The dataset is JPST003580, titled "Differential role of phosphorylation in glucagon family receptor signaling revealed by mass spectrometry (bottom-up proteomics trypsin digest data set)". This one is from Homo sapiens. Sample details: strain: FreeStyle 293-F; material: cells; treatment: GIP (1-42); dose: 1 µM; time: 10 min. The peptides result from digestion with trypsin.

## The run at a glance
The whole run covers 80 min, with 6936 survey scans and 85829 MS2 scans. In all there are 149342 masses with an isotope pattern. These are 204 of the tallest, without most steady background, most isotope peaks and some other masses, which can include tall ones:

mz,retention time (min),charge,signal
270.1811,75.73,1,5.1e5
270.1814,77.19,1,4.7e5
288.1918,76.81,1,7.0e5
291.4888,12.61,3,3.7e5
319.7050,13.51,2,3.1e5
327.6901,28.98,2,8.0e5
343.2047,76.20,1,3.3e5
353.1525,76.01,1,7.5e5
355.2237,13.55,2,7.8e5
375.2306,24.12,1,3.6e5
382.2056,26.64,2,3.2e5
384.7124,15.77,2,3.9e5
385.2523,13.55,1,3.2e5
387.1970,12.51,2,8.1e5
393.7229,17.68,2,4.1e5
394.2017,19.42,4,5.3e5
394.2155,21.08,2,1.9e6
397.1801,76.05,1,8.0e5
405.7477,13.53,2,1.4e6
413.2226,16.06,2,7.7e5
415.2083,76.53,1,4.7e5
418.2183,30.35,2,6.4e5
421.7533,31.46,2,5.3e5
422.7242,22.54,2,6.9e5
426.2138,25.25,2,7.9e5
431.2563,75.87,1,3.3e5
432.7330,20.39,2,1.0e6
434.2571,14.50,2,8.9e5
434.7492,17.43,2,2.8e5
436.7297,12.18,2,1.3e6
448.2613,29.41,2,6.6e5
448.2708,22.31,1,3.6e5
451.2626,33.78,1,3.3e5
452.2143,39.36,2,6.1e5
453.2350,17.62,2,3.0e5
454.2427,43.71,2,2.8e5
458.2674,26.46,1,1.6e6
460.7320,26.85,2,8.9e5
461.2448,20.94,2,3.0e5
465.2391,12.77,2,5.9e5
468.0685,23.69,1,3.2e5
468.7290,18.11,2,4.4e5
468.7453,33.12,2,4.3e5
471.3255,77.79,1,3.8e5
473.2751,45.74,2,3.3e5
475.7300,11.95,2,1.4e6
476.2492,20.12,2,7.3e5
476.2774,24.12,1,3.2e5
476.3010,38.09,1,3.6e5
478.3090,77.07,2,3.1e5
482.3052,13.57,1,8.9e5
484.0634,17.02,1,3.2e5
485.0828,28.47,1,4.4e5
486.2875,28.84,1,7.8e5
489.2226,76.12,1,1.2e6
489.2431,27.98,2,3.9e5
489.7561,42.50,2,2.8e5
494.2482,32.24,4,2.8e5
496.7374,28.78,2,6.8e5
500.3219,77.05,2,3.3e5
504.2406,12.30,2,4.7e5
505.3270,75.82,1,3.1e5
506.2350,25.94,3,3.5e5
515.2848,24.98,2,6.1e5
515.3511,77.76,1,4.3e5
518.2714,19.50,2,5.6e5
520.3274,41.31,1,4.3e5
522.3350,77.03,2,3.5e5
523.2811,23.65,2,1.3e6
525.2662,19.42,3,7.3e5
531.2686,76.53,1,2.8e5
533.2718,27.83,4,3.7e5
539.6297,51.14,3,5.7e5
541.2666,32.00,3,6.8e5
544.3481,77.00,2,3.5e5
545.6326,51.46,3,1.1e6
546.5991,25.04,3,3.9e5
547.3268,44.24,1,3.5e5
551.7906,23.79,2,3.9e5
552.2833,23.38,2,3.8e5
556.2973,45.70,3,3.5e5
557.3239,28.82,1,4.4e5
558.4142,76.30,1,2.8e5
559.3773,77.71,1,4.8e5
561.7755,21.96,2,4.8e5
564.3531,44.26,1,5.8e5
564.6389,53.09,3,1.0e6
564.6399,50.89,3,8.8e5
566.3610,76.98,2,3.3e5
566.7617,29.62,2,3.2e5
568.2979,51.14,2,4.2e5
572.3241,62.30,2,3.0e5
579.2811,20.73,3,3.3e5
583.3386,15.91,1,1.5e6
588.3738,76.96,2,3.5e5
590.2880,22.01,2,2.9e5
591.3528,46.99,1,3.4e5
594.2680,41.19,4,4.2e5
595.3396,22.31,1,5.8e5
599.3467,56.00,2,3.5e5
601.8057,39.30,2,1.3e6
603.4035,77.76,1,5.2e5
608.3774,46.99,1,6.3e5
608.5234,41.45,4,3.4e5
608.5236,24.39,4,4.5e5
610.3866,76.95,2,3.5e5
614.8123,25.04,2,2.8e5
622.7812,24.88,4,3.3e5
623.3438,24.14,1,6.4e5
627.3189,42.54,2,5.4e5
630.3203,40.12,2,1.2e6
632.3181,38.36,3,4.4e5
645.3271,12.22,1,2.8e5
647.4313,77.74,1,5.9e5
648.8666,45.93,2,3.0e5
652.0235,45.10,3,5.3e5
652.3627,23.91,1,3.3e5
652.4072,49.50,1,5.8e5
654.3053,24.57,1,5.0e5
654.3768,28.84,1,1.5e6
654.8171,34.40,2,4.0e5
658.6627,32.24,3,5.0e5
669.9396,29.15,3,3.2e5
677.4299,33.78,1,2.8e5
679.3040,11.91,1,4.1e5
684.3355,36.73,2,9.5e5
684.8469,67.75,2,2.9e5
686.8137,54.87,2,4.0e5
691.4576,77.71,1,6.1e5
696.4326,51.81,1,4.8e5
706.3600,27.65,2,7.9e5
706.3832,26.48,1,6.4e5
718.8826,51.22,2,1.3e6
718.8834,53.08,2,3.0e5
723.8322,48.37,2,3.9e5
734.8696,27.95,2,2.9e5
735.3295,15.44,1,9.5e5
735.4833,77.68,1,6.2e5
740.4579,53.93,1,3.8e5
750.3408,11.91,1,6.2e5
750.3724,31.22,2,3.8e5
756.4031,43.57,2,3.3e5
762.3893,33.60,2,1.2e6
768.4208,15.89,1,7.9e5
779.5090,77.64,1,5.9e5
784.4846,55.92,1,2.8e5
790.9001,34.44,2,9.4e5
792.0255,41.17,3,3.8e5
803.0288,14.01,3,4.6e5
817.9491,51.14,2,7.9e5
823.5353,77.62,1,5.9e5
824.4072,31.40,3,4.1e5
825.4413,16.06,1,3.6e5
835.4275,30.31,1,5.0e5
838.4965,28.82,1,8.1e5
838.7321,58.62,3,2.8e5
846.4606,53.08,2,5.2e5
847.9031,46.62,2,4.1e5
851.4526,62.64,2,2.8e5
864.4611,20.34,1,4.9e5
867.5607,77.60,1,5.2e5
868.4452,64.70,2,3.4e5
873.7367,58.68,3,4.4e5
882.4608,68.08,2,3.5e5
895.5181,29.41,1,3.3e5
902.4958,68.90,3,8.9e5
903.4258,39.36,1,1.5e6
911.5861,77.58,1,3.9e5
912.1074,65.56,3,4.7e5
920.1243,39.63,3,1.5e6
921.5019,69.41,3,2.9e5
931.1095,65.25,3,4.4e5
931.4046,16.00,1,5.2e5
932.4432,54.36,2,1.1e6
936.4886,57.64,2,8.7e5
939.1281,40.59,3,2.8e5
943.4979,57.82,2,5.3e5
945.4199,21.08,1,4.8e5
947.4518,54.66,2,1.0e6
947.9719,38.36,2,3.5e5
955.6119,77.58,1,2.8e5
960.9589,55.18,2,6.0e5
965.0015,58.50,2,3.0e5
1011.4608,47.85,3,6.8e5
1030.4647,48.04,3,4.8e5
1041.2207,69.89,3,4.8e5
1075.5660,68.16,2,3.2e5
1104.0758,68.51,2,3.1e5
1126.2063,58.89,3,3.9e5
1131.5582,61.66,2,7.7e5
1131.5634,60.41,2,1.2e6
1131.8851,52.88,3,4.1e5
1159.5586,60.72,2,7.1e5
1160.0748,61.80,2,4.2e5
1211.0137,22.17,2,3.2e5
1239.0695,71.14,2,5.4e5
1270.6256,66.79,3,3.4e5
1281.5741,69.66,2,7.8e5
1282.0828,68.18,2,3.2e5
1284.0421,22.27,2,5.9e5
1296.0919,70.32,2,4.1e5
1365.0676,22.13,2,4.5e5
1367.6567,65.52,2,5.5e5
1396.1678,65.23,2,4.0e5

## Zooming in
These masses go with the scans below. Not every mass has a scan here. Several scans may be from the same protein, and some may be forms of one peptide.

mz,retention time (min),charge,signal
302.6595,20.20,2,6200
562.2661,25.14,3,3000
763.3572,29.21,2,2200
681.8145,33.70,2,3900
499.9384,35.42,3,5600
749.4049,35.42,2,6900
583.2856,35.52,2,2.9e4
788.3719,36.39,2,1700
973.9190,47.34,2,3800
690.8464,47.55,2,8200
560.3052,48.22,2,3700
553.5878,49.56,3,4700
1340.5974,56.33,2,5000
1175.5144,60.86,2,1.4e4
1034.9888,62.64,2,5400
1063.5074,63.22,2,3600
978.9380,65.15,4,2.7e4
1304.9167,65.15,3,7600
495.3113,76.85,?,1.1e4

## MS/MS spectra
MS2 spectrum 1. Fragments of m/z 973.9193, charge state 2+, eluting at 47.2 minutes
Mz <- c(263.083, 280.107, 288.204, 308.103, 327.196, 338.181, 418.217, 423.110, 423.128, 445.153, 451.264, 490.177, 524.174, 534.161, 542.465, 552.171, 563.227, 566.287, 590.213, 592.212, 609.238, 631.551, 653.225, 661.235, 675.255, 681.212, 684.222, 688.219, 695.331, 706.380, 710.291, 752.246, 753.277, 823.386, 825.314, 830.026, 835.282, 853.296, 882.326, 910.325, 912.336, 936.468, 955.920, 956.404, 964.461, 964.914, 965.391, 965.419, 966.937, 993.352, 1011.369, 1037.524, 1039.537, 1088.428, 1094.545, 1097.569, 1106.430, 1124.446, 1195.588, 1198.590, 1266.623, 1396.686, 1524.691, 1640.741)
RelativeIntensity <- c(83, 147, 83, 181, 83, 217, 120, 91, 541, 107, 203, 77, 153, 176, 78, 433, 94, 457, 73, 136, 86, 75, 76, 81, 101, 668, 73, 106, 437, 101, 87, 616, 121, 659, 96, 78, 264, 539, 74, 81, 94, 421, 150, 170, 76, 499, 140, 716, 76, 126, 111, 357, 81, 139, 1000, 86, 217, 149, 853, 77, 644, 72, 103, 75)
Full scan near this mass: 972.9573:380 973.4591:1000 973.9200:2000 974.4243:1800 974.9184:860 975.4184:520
Peak labels: 288.204 (y2) | 451.264 (y3) | 566.287 (y4) | 695.331 (y5) | 823.386 (y6) | 936.468 (y7) | 1037.524 (y8) | 1094.545 (y9) | 1195.588 (y10) | 1266.623 (y11) | 1524.691 (y13) | 308.103 (b2) | 423.128 (b3) | 552.171 (b4) | 681.212 (b5) | 752.246 (b6) | 853.296 (b7) | 910.325 (b8) | 1011.369 (b9) | 1124.446 (b10) | 534.161 (b4-H2O) | 835.282 (b7-H2O) | 993.352 (b9-H2O) | 1106.430 (b10-H2O) | 280.107 (a2) | 524.174 (a4) | 882.326 (a8) | 964.914 (precursor-H2O 2+) | 965.419 (precursor-NH3 2+) | 445.153 (DEEA internal)
Putative IDs: {"C[+57.0215]FDEEATGTIQEDYLR": "almost certain, 99%"}

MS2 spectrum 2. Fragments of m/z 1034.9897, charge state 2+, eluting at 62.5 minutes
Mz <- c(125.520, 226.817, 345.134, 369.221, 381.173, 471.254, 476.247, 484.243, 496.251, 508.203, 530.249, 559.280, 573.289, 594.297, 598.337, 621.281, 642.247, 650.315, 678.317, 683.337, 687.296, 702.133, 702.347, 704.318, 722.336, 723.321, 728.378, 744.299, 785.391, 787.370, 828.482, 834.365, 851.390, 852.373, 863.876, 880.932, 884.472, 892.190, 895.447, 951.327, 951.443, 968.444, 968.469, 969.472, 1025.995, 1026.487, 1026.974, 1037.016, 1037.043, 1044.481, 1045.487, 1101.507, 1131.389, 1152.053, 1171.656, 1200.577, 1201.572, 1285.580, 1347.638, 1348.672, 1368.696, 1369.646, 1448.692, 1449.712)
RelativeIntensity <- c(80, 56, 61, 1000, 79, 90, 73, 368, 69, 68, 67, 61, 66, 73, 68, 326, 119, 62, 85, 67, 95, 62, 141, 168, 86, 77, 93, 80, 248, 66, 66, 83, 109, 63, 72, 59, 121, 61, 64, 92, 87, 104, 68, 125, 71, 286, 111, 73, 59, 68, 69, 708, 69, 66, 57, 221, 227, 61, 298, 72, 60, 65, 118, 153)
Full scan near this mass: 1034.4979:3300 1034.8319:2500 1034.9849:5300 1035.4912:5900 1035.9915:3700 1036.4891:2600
Peak labels: 369.221 (y3) | 484.243 (y4) | 728.378 (y6) | 785.391 (y7) | 884.472 (y8) | 1044.481 (y9) | 1101.507 (y10) | 1200.577 (y11) | 1347.638 (y12) | 1448.692 (y13) | 508.203 (b4) | 621.281 (b5) | 722.336 (b6) | 968.469 (b8) | 704.318 (b6-H2O) | 851.390 (b7-H2O) | 852.373 (b7-NH3) | 951.443 (b8-NH3) | 1025.995 (precursor-H2O 2+) | 1026.487 (precursor-NH3 2+) | 476.247 (NLTF internal) | 1045.487 (y9 isotope) | 1201.572 (y11 isotope)
Putative IDs: {"YETNLTFVGC[+57.0215]VGMLDPPR": "almost certain, 99%"}

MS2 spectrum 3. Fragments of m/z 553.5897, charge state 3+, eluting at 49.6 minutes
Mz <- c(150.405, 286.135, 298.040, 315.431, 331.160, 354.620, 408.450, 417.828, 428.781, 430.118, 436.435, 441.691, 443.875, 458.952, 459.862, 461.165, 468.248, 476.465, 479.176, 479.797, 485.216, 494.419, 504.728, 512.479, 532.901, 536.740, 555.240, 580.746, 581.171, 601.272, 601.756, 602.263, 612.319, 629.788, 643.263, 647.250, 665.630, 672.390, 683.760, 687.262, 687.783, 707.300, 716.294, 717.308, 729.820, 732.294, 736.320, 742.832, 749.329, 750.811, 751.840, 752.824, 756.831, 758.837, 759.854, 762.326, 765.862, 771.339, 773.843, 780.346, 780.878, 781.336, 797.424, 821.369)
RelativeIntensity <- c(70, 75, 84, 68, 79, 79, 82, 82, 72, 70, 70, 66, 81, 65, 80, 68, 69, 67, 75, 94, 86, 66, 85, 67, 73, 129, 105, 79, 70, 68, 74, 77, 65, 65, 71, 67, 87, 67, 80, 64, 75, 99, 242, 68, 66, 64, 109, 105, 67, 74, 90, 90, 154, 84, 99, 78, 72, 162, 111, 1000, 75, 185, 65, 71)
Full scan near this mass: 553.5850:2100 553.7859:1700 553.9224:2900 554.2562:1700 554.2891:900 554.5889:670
Peak labels: no assignments
Putative IDs: no confident match

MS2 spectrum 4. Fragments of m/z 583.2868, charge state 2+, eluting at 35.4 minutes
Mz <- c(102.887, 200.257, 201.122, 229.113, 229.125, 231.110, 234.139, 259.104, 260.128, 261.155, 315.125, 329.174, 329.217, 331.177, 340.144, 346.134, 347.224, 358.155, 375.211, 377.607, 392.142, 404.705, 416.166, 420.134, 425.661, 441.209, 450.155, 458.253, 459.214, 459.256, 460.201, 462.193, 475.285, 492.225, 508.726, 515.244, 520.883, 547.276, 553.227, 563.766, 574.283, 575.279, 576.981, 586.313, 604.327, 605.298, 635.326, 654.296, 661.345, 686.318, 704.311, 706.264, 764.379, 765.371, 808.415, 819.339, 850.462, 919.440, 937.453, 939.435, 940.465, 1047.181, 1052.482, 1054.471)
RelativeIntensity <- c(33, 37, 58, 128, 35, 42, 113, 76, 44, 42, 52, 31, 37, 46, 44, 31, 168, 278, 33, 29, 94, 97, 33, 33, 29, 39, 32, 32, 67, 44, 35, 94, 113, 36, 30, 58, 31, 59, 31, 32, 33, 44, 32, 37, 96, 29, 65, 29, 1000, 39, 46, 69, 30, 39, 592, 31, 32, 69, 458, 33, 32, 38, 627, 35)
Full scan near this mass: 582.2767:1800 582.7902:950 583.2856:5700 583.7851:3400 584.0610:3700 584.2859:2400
Peak labels: 234.139 (y2) | 347.224 (y3) | 475.285 (y4) | 604.327 (y5) | 661.345 (y6) | 331.177 (y6 2+) | 808.415 (y7) | 404.705 (y7 2+) | 937.453 (y8) | 1052.482 (y9) | 229.113 (b2) | 358.155 (b3) | 819.339 (b7) | 329.217 (y3-H2O) | 458.253 (y4-NH3) | 586.313 (y5-H2O) | 919.440 (y8-H2O) | 340.144 (b3-H2O) | 201.122 (a2) | 574.283 (precursor-H2O 2+) | 315.125 (GEQ internal) | 392.142 (DEF internal) | 462.193 (FGEQ internal)
Putative IDs: {"LDEFGEQLSK": "almost certain, 99%"}

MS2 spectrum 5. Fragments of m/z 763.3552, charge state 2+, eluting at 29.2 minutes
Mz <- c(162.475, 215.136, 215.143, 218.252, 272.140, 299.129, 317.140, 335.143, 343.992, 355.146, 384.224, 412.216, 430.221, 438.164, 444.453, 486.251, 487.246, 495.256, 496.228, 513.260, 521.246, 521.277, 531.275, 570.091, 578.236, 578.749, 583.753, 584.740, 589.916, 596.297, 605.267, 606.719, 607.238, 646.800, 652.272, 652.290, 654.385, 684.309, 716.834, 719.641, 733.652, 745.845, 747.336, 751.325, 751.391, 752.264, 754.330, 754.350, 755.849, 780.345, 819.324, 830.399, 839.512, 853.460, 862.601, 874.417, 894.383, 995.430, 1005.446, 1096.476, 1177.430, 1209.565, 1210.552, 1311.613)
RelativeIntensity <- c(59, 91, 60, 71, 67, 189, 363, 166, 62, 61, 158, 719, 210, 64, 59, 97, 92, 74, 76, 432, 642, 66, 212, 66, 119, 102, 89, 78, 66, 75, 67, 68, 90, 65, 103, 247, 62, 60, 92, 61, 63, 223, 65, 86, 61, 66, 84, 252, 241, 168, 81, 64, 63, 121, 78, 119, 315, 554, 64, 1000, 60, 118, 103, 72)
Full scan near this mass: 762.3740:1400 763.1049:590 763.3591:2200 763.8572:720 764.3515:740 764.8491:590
Peak labels: 335.143 (y2) | 521.246 (y4) | 652.290 (y5) | 780.345 (y6) | 894.383 (y7) | 995.430 (y8) | 1096.476 (y9) | 1209.565 (y10) | 684.309 (y12 2+) | 317.140 (b3) | 430.221 (b4) | 531.275 (b5) | 874.417 (b8) | 1005.446 (b9) | 646.800 (y11-H2O 2+) | 299.129 (b3-H2O) | 412.216 (b4-H2O) | 513.260 (b5-H2O) | 754.350 (precursor-H2O 2+) | 215.136 (TL internal)
Putative IDs: {"[+57.0215]-TGTLTTNQMSVC[+57.0215]R": "more likely than not, 75%"}

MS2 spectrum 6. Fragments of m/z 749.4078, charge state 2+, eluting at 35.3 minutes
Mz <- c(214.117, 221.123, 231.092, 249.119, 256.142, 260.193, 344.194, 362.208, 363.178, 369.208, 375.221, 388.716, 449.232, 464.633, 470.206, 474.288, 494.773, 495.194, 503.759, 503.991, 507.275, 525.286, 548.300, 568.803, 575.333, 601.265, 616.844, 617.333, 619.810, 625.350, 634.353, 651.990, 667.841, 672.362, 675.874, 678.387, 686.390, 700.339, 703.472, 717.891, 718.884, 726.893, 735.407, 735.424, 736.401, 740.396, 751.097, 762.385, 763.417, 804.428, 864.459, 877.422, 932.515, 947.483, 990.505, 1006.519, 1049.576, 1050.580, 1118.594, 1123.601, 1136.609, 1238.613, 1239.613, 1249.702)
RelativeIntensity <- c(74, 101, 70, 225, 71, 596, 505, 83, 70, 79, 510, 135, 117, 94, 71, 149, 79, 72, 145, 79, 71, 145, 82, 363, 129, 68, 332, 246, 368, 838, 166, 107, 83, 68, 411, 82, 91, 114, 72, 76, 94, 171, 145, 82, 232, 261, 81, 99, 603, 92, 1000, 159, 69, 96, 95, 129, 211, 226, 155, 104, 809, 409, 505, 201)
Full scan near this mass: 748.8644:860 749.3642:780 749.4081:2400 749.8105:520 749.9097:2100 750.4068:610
Peak labels: 260.193 (y2) | 375.221 (y3) | 474.288 (y4) | 575.333 (y5) | 763.417 (y7) | 864.459 (y8) | 1049.576 (y9) | 525.286 (y9 2+) | 1136.609 (y10) | 568.803 (y10 2+) | 1249.702 (y11) | 625.350 (y11 2+) | 675.874 (y12 2+) | 249.119 (b2) | 362.208 (b3) | 449.232 (b4) | 634.353 (b5) | 735.407 (b6) | 1123.601 (b10) | 1238.613 (b11) | 619.810 (b11 2+) | 1118.594 (y10-H2O) | 616.844 (y11-NH3 2+) | 344.194 (b3-H2O) | 617.333 (b5-NH3) | 804.428 (b7-H2O) | 1006.519 (b9-H2O) | 503.759 (b9-H2O 2+) | 667.841 (b12-NH3 2+) | 221.123 (a2) | 740.396 (precursor-H2O 2+) | 1050.580 (y9 isotope) | 1239.613 (b11 isotope)
Putative IDs: {"FTISK[+57.0215]TSTTVDLK": "highly likely, 90%"}

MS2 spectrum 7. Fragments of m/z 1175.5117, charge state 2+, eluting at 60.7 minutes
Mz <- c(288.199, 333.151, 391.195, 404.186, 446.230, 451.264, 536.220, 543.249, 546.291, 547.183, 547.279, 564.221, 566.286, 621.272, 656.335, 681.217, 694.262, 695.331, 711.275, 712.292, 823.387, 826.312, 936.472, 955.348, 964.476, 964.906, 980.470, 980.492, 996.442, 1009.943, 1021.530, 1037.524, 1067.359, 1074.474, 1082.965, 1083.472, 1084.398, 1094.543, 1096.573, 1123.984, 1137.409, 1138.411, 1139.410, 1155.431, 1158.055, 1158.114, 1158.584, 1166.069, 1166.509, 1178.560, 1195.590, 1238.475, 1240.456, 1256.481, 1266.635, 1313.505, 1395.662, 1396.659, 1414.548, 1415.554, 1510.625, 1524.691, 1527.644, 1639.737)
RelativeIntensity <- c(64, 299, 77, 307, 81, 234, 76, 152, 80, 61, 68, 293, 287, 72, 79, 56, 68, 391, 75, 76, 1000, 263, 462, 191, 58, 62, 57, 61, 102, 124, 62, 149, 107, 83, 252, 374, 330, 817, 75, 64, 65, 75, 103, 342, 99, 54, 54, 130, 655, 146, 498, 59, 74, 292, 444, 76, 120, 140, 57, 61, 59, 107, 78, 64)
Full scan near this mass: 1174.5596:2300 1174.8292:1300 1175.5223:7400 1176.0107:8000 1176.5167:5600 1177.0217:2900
Against scan 1, the neutral mass is about 403.18 Da heavier. Shared peaks include that scan's y5, y6, y7, y8, y9, y10, y11 and y13. Moved by the same mass: scan 1's b2 to 711.275 (b6 here), b3 to 826.312 (b7 here), b4 to 955.348 (b8 here), b5 to 1084.398 (b9 here), b6 to 1155.431 (b10 here).
Peak labels: 288.199 (y2) | 451.264 (y3) | 566.286 (y4) | 695.331 (y5) | 823.387 (y6) | 936.472 (y7) | 1037.524 (y8) | 1094.543 (y9) | 1195.590 (y10) | 1266.635 (y11) | 1395.662 (y12) | 1524.691 (y13) | 1639.737 (y14) | 1082.965 (y18 2+) | 333.151 (b3) | 404.186 (b4) | 564.221 (b5) | 711.275 (b6) | 826.312 (b7) | 955.348 (b8) | 1084.398 (b9) | 1155.431 (b10) | 1256.481 (b11) | 1313.505 (b12) | 1414.548 (b13) | 1527.644 (b14) | 1178.560 (y10-NH3) | 964.906 (y16-H2O 2+) | 1074.474 (y18-NH3 2+) | 694.262 (b6-NH3) | 1067.359 (b9-NH3) | 1137.409 (b10-H2O) | 1138.411 (b10-NH3) | 1238.475 (b11-H2O) | 1510.625 (b14-NH3) | 1166.509 (precursor-H2O 2+) | 1083.472 (y18 2+ isotope) | 1139.410 (b10-NH3 isotope) | 1396.659 (y12 isotope) | 1415.554 (b13 isotope)
Putative IDs: {"NAFAC[+57.0215]FDEEATGTIQEDYLR": "almost certain, 99%"}

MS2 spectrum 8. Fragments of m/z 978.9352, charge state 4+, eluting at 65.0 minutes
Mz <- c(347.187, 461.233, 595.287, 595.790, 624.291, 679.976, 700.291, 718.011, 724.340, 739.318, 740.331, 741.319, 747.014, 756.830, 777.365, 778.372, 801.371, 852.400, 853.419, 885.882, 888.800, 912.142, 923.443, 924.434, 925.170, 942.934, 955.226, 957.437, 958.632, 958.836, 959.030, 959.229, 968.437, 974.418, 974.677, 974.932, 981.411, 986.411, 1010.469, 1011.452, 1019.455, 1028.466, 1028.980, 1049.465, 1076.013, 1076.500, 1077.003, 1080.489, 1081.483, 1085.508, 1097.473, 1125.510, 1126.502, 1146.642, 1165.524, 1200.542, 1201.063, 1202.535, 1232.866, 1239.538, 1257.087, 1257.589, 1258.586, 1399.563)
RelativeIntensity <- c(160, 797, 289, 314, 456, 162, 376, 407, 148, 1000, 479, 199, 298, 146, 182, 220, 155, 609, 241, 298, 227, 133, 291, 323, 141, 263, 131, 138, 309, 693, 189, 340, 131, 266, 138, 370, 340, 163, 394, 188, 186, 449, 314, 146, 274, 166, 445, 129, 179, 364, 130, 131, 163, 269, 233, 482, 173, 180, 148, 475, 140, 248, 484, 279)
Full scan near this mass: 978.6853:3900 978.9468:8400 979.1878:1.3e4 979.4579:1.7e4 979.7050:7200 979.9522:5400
Peak labels: 347.187 (y3) | 461.233 (y4) | 624.291 (y5) | 739.318 (y6) | 852.400 (y7) | 923.443 (y8) | 1010.469 (y9) | 1125.510 (y10) | 1239.538 (y11) | 1399.563 (y12) | 700.291 (y12 2+) | 756.830 (y13 2+) | 885.882 (b15 2+) | 1028.466 (b18 2+) | 1200.542 (b21 2+) | 1257.087 (b22 2+) | 1019.455 (b18-H2O 2+) | 1076.013 (b19-H2O 2+) | 1076.500 (b19-NH3 2+) | 974.418 (precursor-NH3 4+) | 974.677 (precursor-NH3 4+ isotope) | 974.932 (precursor-NH3 4+ 2nd isotope) | 1077.003 (b19-NH3 2+ isotope) | 1257.589 (b22 2+ isotope)
Putative IDs: {"DDKPVNC[+57.0215]HQYDGLVELATIC[+57.0215]ALC[+57.0215]NDSALDYNEAK as its M+1 isotope": "more likely than not, 80%", "DDKPVN[+0.9840]C[+57.0215]HQYDGLVELATIC[+57.0215]ALC[+57.0215]NDSALDYNEAK": "less likely, 5%"}
Deamidation and a 13C precursor both add about 1 Da.

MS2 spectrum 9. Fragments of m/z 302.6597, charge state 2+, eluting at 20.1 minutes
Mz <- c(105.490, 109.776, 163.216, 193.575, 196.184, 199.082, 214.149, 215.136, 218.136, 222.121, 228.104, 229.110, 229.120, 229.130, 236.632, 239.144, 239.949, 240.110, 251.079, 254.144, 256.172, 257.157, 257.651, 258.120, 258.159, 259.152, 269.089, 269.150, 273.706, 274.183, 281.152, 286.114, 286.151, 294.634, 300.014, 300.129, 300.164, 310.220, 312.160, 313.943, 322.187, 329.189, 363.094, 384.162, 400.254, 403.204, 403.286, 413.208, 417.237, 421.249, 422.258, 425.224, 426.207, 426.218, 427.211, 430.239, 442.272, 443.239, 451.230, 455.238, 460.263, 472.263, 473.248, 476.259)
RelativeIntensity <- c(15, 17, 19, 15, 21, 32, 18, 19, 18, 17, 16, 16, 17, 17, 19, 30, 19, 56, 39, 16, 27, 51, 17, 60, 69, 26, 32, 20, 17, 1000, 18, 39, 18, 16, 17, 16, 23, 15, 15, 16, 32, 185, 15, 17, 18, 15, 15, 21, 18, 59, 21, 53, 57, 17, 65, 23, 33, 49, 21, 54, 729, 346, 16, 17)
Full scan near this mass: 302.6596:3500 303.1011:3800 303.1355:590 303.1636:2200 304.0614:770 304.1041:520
Peak labels: no assignments
Putative IDs: no peptide assigned

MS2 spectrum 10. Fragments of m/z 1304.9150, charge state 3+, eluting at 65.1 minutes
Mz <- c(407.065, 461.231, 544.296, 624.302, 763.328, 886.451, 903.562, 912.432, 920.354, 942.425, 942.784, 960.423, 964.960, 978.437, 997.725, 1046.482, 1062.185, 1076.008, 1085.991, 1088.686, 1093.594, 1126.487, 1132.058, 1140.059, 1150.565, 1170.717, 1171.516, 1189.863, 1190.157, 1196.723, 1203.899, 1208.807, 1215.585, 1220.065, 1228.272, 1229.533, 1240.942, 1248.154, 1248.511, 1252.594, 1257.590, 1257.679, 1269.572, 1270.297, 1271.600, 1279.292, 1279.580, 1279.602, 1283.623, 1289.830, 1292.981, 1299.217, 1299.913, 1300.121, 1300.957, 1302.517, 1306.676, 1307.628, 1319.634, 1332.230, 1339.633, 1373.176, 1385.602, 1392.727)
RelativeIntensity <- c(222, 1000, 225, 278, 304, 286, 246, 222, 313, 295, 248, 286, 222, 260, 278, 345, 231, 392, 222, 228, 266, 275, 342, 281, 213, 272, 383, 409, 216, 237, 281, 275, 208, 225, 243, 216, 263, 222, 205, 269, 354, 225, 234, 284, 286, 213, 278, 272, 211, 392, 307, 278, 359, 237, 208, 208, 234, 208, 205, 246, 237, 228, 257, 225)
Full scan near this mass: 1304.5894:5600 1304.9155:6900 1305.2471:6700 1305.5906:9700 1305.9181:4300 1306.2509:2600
Peak labels: no assignments
Putative IDs: unidentified

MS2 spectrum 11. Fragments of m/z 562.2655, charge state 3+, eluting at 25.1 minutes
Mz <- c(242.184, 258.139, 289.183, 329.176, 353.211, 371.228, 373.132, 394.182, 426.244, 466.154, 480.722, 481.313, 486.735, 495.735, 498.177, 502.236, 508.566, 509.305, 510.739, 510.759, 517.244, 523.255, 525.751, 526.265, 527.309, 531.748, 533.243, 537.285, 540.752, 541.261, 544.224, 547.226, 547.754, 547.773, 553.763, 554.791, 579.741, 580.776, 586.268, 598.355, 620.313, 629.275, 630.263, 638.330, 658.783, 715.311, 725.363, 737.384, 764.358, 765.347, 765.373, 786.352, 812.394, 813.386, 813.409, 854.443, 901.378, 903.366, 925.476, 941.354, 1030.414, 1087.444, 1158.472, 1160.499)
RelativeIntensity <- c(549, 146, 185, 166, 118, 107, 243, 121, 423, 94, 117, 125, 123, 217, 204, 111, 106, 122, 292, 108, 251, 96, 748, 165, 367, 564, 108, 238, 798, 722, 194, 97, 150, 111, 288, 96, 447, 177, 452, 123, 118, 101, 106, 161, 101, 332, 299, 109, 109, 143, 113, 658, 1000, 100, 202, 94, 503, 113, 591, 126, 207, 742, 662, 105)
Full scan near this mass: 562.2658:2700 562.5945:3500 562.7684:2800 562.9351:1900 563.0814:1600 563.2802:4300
Peak labels: 289.183 (y3) | 426.244 (y4) | 586.268 (y5) | 715.311 (y6) | 786.352 (y7) | 901.378 (y8) | 1030.414 (y9) | 1087.444 (y10) | 544.224 (y10 2+) | 1158.472 (y11) | 579.741 (y11 2+) | 629.275 (y12 2+) | 371.228 (b3) | 527.309 (b5) | 598.355 (b6) | 353.211 (b3-H2O) | 509.305 (b5-H2O) | 242.184 (a2) | 373.132 (AGED internal)
Putative IDs: {"[+57.0215]-VLTGVAGEDAEC[+57.0215]HAAK": "about even, 60%"}

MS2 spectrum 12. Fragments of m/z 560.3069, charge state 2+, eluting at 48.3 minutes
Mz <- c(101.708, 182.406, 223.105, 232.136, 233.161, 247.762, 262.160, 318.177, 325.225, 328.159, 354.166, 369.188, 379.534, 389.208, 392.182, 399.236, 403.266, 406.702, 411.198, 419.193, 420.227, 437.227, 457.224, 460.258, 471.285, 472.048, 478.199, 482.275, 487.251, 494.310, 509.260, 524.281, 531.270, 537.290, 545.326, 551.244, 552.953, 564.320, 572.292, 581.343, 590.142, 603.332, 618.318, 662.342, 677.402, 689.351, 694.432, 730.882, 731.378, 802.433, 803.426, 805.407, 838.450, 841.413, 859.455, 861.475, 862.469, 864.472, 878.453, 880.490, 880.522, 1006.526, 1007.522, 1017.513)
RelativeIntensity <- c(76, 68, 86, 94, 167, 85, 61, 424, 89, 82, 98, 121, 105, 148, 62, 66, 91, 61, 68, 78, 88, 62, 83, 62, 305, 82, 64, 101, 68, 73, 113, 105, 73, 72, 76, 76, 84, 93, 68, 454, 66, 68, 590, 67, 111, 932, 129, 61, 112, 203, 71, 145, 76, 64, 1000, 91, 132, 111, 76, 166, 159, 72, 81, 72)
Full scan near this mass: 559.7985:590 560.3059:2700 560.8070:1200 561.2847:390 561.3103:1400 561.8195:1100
Peak labels: 389.208 (y3) | 618.318 (y6) | 689.351 (y7) | 802.433 (y8) | 859.455 (y9) | 1006.526 (y10) | 318.177 (b3) | 233.161 (a2) | 1007.522 (y10 isotope)
Putative IDs: {"LFGLASAAVDR": "almost certain, 99%"}

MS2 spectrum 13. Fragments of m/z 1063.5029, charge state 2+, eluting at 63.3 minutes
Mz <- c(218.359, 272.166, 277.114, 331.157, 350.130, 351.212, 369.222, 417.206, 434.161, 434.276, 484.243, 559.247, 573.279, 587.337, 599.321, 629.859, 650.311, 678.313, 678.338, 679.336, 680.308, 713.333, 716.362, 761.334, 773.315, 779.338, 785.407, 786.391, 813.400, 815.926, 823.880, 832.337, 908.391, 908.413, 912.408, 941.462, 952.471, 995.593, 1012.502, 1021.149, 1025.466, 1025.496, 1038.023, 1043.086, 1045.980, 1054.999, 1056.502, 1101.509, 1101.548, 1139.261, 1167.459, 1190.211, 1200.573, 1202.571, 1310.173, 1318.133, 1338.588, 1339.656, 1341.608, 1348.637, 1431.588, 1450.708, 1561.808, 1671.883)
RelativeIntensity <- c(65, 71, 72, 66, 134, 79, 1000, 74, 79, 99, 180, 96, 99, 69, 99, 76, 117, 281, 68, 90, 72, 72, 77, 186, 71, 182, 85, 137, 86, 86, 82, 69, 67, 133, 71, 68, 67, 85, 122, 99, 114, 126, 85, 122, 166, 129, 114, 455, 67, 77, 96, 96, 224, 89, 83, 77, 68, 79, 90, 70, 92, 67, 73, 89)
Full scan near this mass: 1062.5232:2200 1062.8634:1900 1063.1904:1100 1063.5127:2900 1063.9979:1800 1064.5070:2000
Peak labels: 272.166 (y2) | 369.222 (y3) | 484.243 (y4) | 785.407 (y7) | 1101.509 (y10) | 1200.573 (y11) | 1561.808 (y14) | 350.130 (b2) | 678.313 (b5) | 779.338 (b6) | 1025.496 (b8) | 1341.608 (b11) | 351.212 (y3-H2O) | 761.334 (b6-H2O) | 908.413 (b7-H2O) | 650.311 (a5) | 1054.999 (precursor-NH3 2+)
Putative IDs: {"[+57.0215]-YETNLTFVGC[+57.0215]VGMLDPPR": "less likely, 35%"}

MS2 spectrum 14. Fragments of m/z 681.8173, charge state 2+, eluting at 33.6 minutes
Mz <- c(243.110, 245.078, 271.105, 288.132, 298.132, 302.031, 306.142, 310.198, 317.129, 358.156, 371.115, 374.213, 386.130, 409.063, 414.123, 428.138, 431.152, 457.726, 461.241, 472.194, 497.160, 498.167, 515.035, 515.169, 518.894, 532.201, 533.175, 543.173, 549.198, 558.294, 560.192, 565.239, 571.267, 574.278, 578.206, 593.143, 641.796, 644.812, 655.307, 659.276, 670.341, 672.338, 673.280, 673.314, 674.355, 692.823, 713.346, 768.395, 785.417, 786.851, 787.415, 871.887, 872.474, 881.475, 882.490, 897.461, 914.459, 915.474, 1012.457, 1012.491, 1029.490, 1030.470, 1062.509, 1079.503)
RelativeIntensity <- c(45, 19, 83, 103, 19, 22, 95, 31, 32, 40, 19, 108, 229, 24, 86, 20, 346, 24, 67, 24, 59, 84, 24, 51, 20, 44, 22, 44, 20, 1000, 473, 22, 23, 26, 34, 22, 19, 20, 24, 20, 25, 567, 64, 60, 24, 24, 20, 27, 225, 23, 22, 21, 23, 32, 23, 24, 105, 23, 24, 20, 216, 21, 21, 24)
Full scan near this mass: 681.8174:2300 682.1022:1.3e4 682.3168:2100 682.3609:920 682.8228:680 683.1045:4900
Peak labels: 374.213 (y3) | 461.241 (y4) | 558.294 (y5) | 672.338 (y6) | 785.417 (y7) | 914.459 (y8) | 457.726 (y8 2+) | 1029.490 (y9) | 578.206 (b4) | 655.307 (y6-NH3) | 768.395 (y7-NH3) | 1012.457 (y9-NH3) | 431.152 (b3-H2O) | 560.192 (b4-H2O) | 673.280 (b5-H2O) | 306.142 (a2) | 358.156 (DEL internal)
Putative IDs: {"[+57.0215]-EFDELNPSAQR": "less likely, 35%", "E[+57.0215]FDELNPSAQR": "less likely, 25%"}
The site of the modification is ambiguous.

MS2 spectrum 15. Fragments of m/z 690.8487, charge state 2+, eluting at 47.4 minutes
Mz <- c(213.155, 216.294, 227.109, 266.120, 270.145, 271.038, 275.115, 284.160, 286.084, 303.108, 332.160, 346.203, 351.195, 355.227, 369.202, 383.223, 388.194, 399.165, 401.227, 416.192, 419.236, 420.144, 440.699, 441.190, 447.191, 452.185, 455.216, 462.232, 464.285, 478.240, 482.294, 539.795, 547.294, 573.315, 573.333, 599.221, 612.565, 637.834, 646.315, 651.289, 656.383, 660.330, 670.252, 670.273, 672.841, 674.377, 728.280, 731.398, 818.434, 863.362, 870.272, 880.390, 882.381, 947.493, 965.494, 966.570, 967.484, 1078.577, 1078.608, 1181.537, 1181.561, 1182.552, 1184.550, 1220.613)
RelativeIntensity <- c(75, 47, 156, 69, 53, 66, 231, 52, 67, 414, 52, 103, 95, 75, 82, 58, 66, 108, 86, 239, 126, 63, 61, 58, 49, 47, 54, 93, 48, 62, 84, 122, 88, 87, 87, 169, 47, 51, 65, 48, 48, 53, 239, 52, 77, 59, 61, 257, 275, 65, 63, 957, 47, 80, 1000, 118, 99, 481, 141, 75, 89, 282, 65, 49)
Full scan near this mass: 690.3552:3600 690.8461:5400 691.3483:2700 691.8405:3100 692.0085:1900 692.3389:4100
Peak labels: 346.203 (y4) | 573.333 (y6) | 674.377 (y7) | 731.398 (y8) | 818.434 (y9) | 965.494 (y10) | 1078.577 (y11) | 539.795 (y11 2+) | 303.108 (b2) | 416.192 (b3) | 947.493 (y10-H2O) | 286.084 (b2-NH3) | 399.165 (b3-NH3) | 275.115 (a2) | 388.194 (a3)
Putative IDs: {"[+57.0215]-NMLFSGTNIAAGK": "about even, 55%", "NM[+57.0215]LFSGTNIAAGK": "less likely, 15%"}
The site of the modification is ambiguous.

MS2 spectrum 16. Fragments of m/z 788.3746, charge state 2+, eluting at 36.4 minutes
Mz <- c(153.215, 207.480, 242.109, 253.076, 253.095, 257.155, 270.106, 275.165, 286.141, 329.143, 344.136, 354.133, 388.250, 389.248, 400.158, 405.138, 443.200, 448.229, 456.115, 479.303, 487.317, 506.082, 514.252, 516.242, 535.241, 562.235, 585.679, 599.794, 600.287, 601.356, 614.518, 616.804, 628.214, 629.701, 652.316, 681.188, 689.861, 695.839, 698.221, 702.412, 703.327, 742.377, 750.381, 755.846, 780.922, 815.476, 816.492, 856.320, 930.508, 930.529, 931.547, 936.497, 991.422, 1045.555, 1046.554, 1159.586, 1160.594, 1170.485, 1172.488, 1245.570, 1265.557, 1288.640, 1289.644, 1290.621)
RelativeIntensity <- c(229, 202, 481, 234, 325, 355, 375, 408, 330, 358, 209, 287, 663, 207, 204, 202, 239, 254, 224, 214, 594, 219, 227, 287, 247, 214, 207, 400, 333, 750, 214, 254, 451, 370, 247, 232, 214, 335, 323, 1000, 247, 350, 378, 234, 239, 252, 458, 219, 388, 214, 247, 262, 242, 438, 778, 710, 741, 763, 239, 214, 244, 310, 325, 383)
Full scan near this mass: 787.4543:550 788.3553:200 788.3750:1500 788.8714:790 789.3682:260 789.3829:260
Peak labels: 275.165 (y2) | 388.250 (y3) | 487.317 (y4) | 601.356 (y5) | 702.412 (y6) | 930.529 (y8) | 1045.555 (y9) | 1159.586 (y10) | 1288.640 (y11) | 270.106 (b2-H2O) | 628.214 (b5-H2O) | 856.320 (b7-H2O) | 1170.485 (b10-H2O) | 1160.594 (y10 isotope) | 1289.644 (y11 isotope)
Putative IDs: {"[+57.0215]-ETENDDLTNVIQK": "more likely than not, 65%", "E[+57.0215]TENDDLTNVIQK": "less likely, 5%"}
The site of the modification is ambiguous.

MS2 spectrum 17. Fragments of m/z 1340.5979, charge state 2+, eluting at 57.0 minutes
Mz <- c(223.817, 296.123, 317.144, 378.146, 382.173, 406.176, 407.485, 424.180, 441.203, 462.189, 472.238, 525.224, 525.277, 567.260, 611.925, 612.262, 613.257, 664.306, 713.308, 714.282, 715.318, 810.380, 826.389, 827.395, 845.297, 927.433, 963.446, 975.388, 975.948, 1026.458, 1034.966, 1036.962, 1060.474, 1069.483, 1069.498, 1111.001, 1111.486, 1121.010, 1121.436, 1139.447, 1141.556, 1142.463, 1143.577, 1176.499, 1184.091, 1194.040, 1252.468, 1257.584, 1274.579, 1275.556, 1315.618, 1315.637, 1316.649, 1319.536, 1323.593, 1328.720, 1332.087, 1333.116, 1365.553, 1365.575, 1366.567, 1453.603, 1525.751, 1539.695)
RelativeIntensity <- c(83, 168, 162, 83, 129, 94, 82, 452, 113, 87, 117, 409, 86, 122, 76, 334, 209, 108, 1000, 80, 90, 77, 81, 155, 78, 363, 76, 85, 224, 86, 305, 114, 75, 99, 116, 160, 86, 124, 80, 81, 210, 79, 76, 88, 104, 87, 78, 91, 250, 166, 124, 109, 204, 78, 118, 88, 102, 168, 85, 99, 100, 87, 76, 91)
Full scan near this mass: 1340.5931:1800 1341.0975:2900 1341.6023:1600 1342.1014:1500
Peak labels: 296.123 (y2) | 424.180 (y3) | 525.224 (y4) | 612.262 (y5) | 713.308 (y6) | 826.389 (y7) | 927.433 (y8) | 1141.556 (y10) | 1315.637 (y12) | 441.203 (b4) | 975.388 (b9) | 1252.468 (b11) | 1365.575 (b12) | 1525.751 (y14-NH3) | 1121.436 (b10-NH3) | 1332.087 (precursor-NH3 2+) | 317.144 (STQ internal) | 613.257 (PQNSAD internal) | 1366.567 (b12 isotope)
Putative IDs: {"TPQNSADC[+57.0215]TYNLSSTLTLTSTQYN": "almost certain, 99%"}

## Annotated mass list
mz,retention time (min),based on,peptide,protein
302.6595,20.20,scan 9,not assigned,-
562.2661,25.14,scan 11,[+57.0215]-VLTGVAGEDAEC[+57.0215]HAAK (uncertain),"IPO7, if the peptide is right"
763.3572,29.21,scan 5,[+57.0215]-TGTLTTNQMSVC[+57.0215]R (uncertain),"ATP2A2 (or a close relative), if the peptide is right"
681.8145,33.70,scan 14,[+57.0215]-EFDELNPSAQR (only a guess),"ATP2A2, if the peptide is right"
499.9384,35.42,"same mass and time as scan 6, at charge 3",FTISK[+57.0215]TSTTVDLK,-
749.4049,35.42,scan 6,FTISK[+57.0215]TSTTVDLK,-
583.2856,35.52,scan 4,LDEFGEQLSK,ATP2A2 (or a close relative)
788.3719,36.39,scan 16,[+57.0215]-ETENDDLTNVIQK (uncertain),"IPO7, if the peptide is right"
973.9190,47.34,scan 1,C[+57.0215]FDEEATGTIQEDYLR,MYL12A (or a close relative)
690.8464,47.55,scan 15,[+57.0215]-NMLFSGTNIAAGK (uncertain),"ATP2A2 (or a close relative), if the peptide is right"
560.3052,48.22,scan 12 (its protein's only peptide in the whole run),LFGLASAAVDR,COG7 (rests on one peptide)
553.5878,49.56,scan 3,not assigned,-
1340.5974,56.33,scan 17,TPQNSADC[+57.0215]TYNLSSTLTLTSTQYN,-
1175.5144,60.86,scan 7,NAFAC[+57.0215]FDEEATGTIQEDYLR,MYL12A (or a close relative)
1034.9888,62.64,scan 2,YETNLTFVGC[+57.0215]VGMLDPPR,ATP2A2
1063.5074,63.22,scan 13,[+57.0215]-YETNLTFVGC[+57.0215]VGMLDPPR (only a guess),"ATP2A2, if the peptide is right"
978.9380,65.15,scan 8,DDKPVNC[+57.0215]HQYDGLVELATIC[+57.0215]ALC[+57.0215]NDSALDYNEAK as its M+1 isotope (uncertain),ATP2A2
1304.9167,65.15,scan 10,not assigned,-
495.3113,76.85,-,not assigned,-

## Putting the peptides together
- Scans 1 and 7: 2 peptides of Myosin regulatory light chain 12A (MYL12A, P19105). These scans cover residues 104-123 of its 171 residues. Each could also come from a close relative.
- Scans 2, 4 and 8: 3 peptides of Sarcoplasmic/endoplasmic reticulum calcium ATPase 2 (ATP2A2, P16615). These scans cover residues 253-262, 398-431 and 586-603 of its 1042 residues. 1 of the peptides could also come from a close relative. Scans 5, 13, 14 and 15 may belong here too.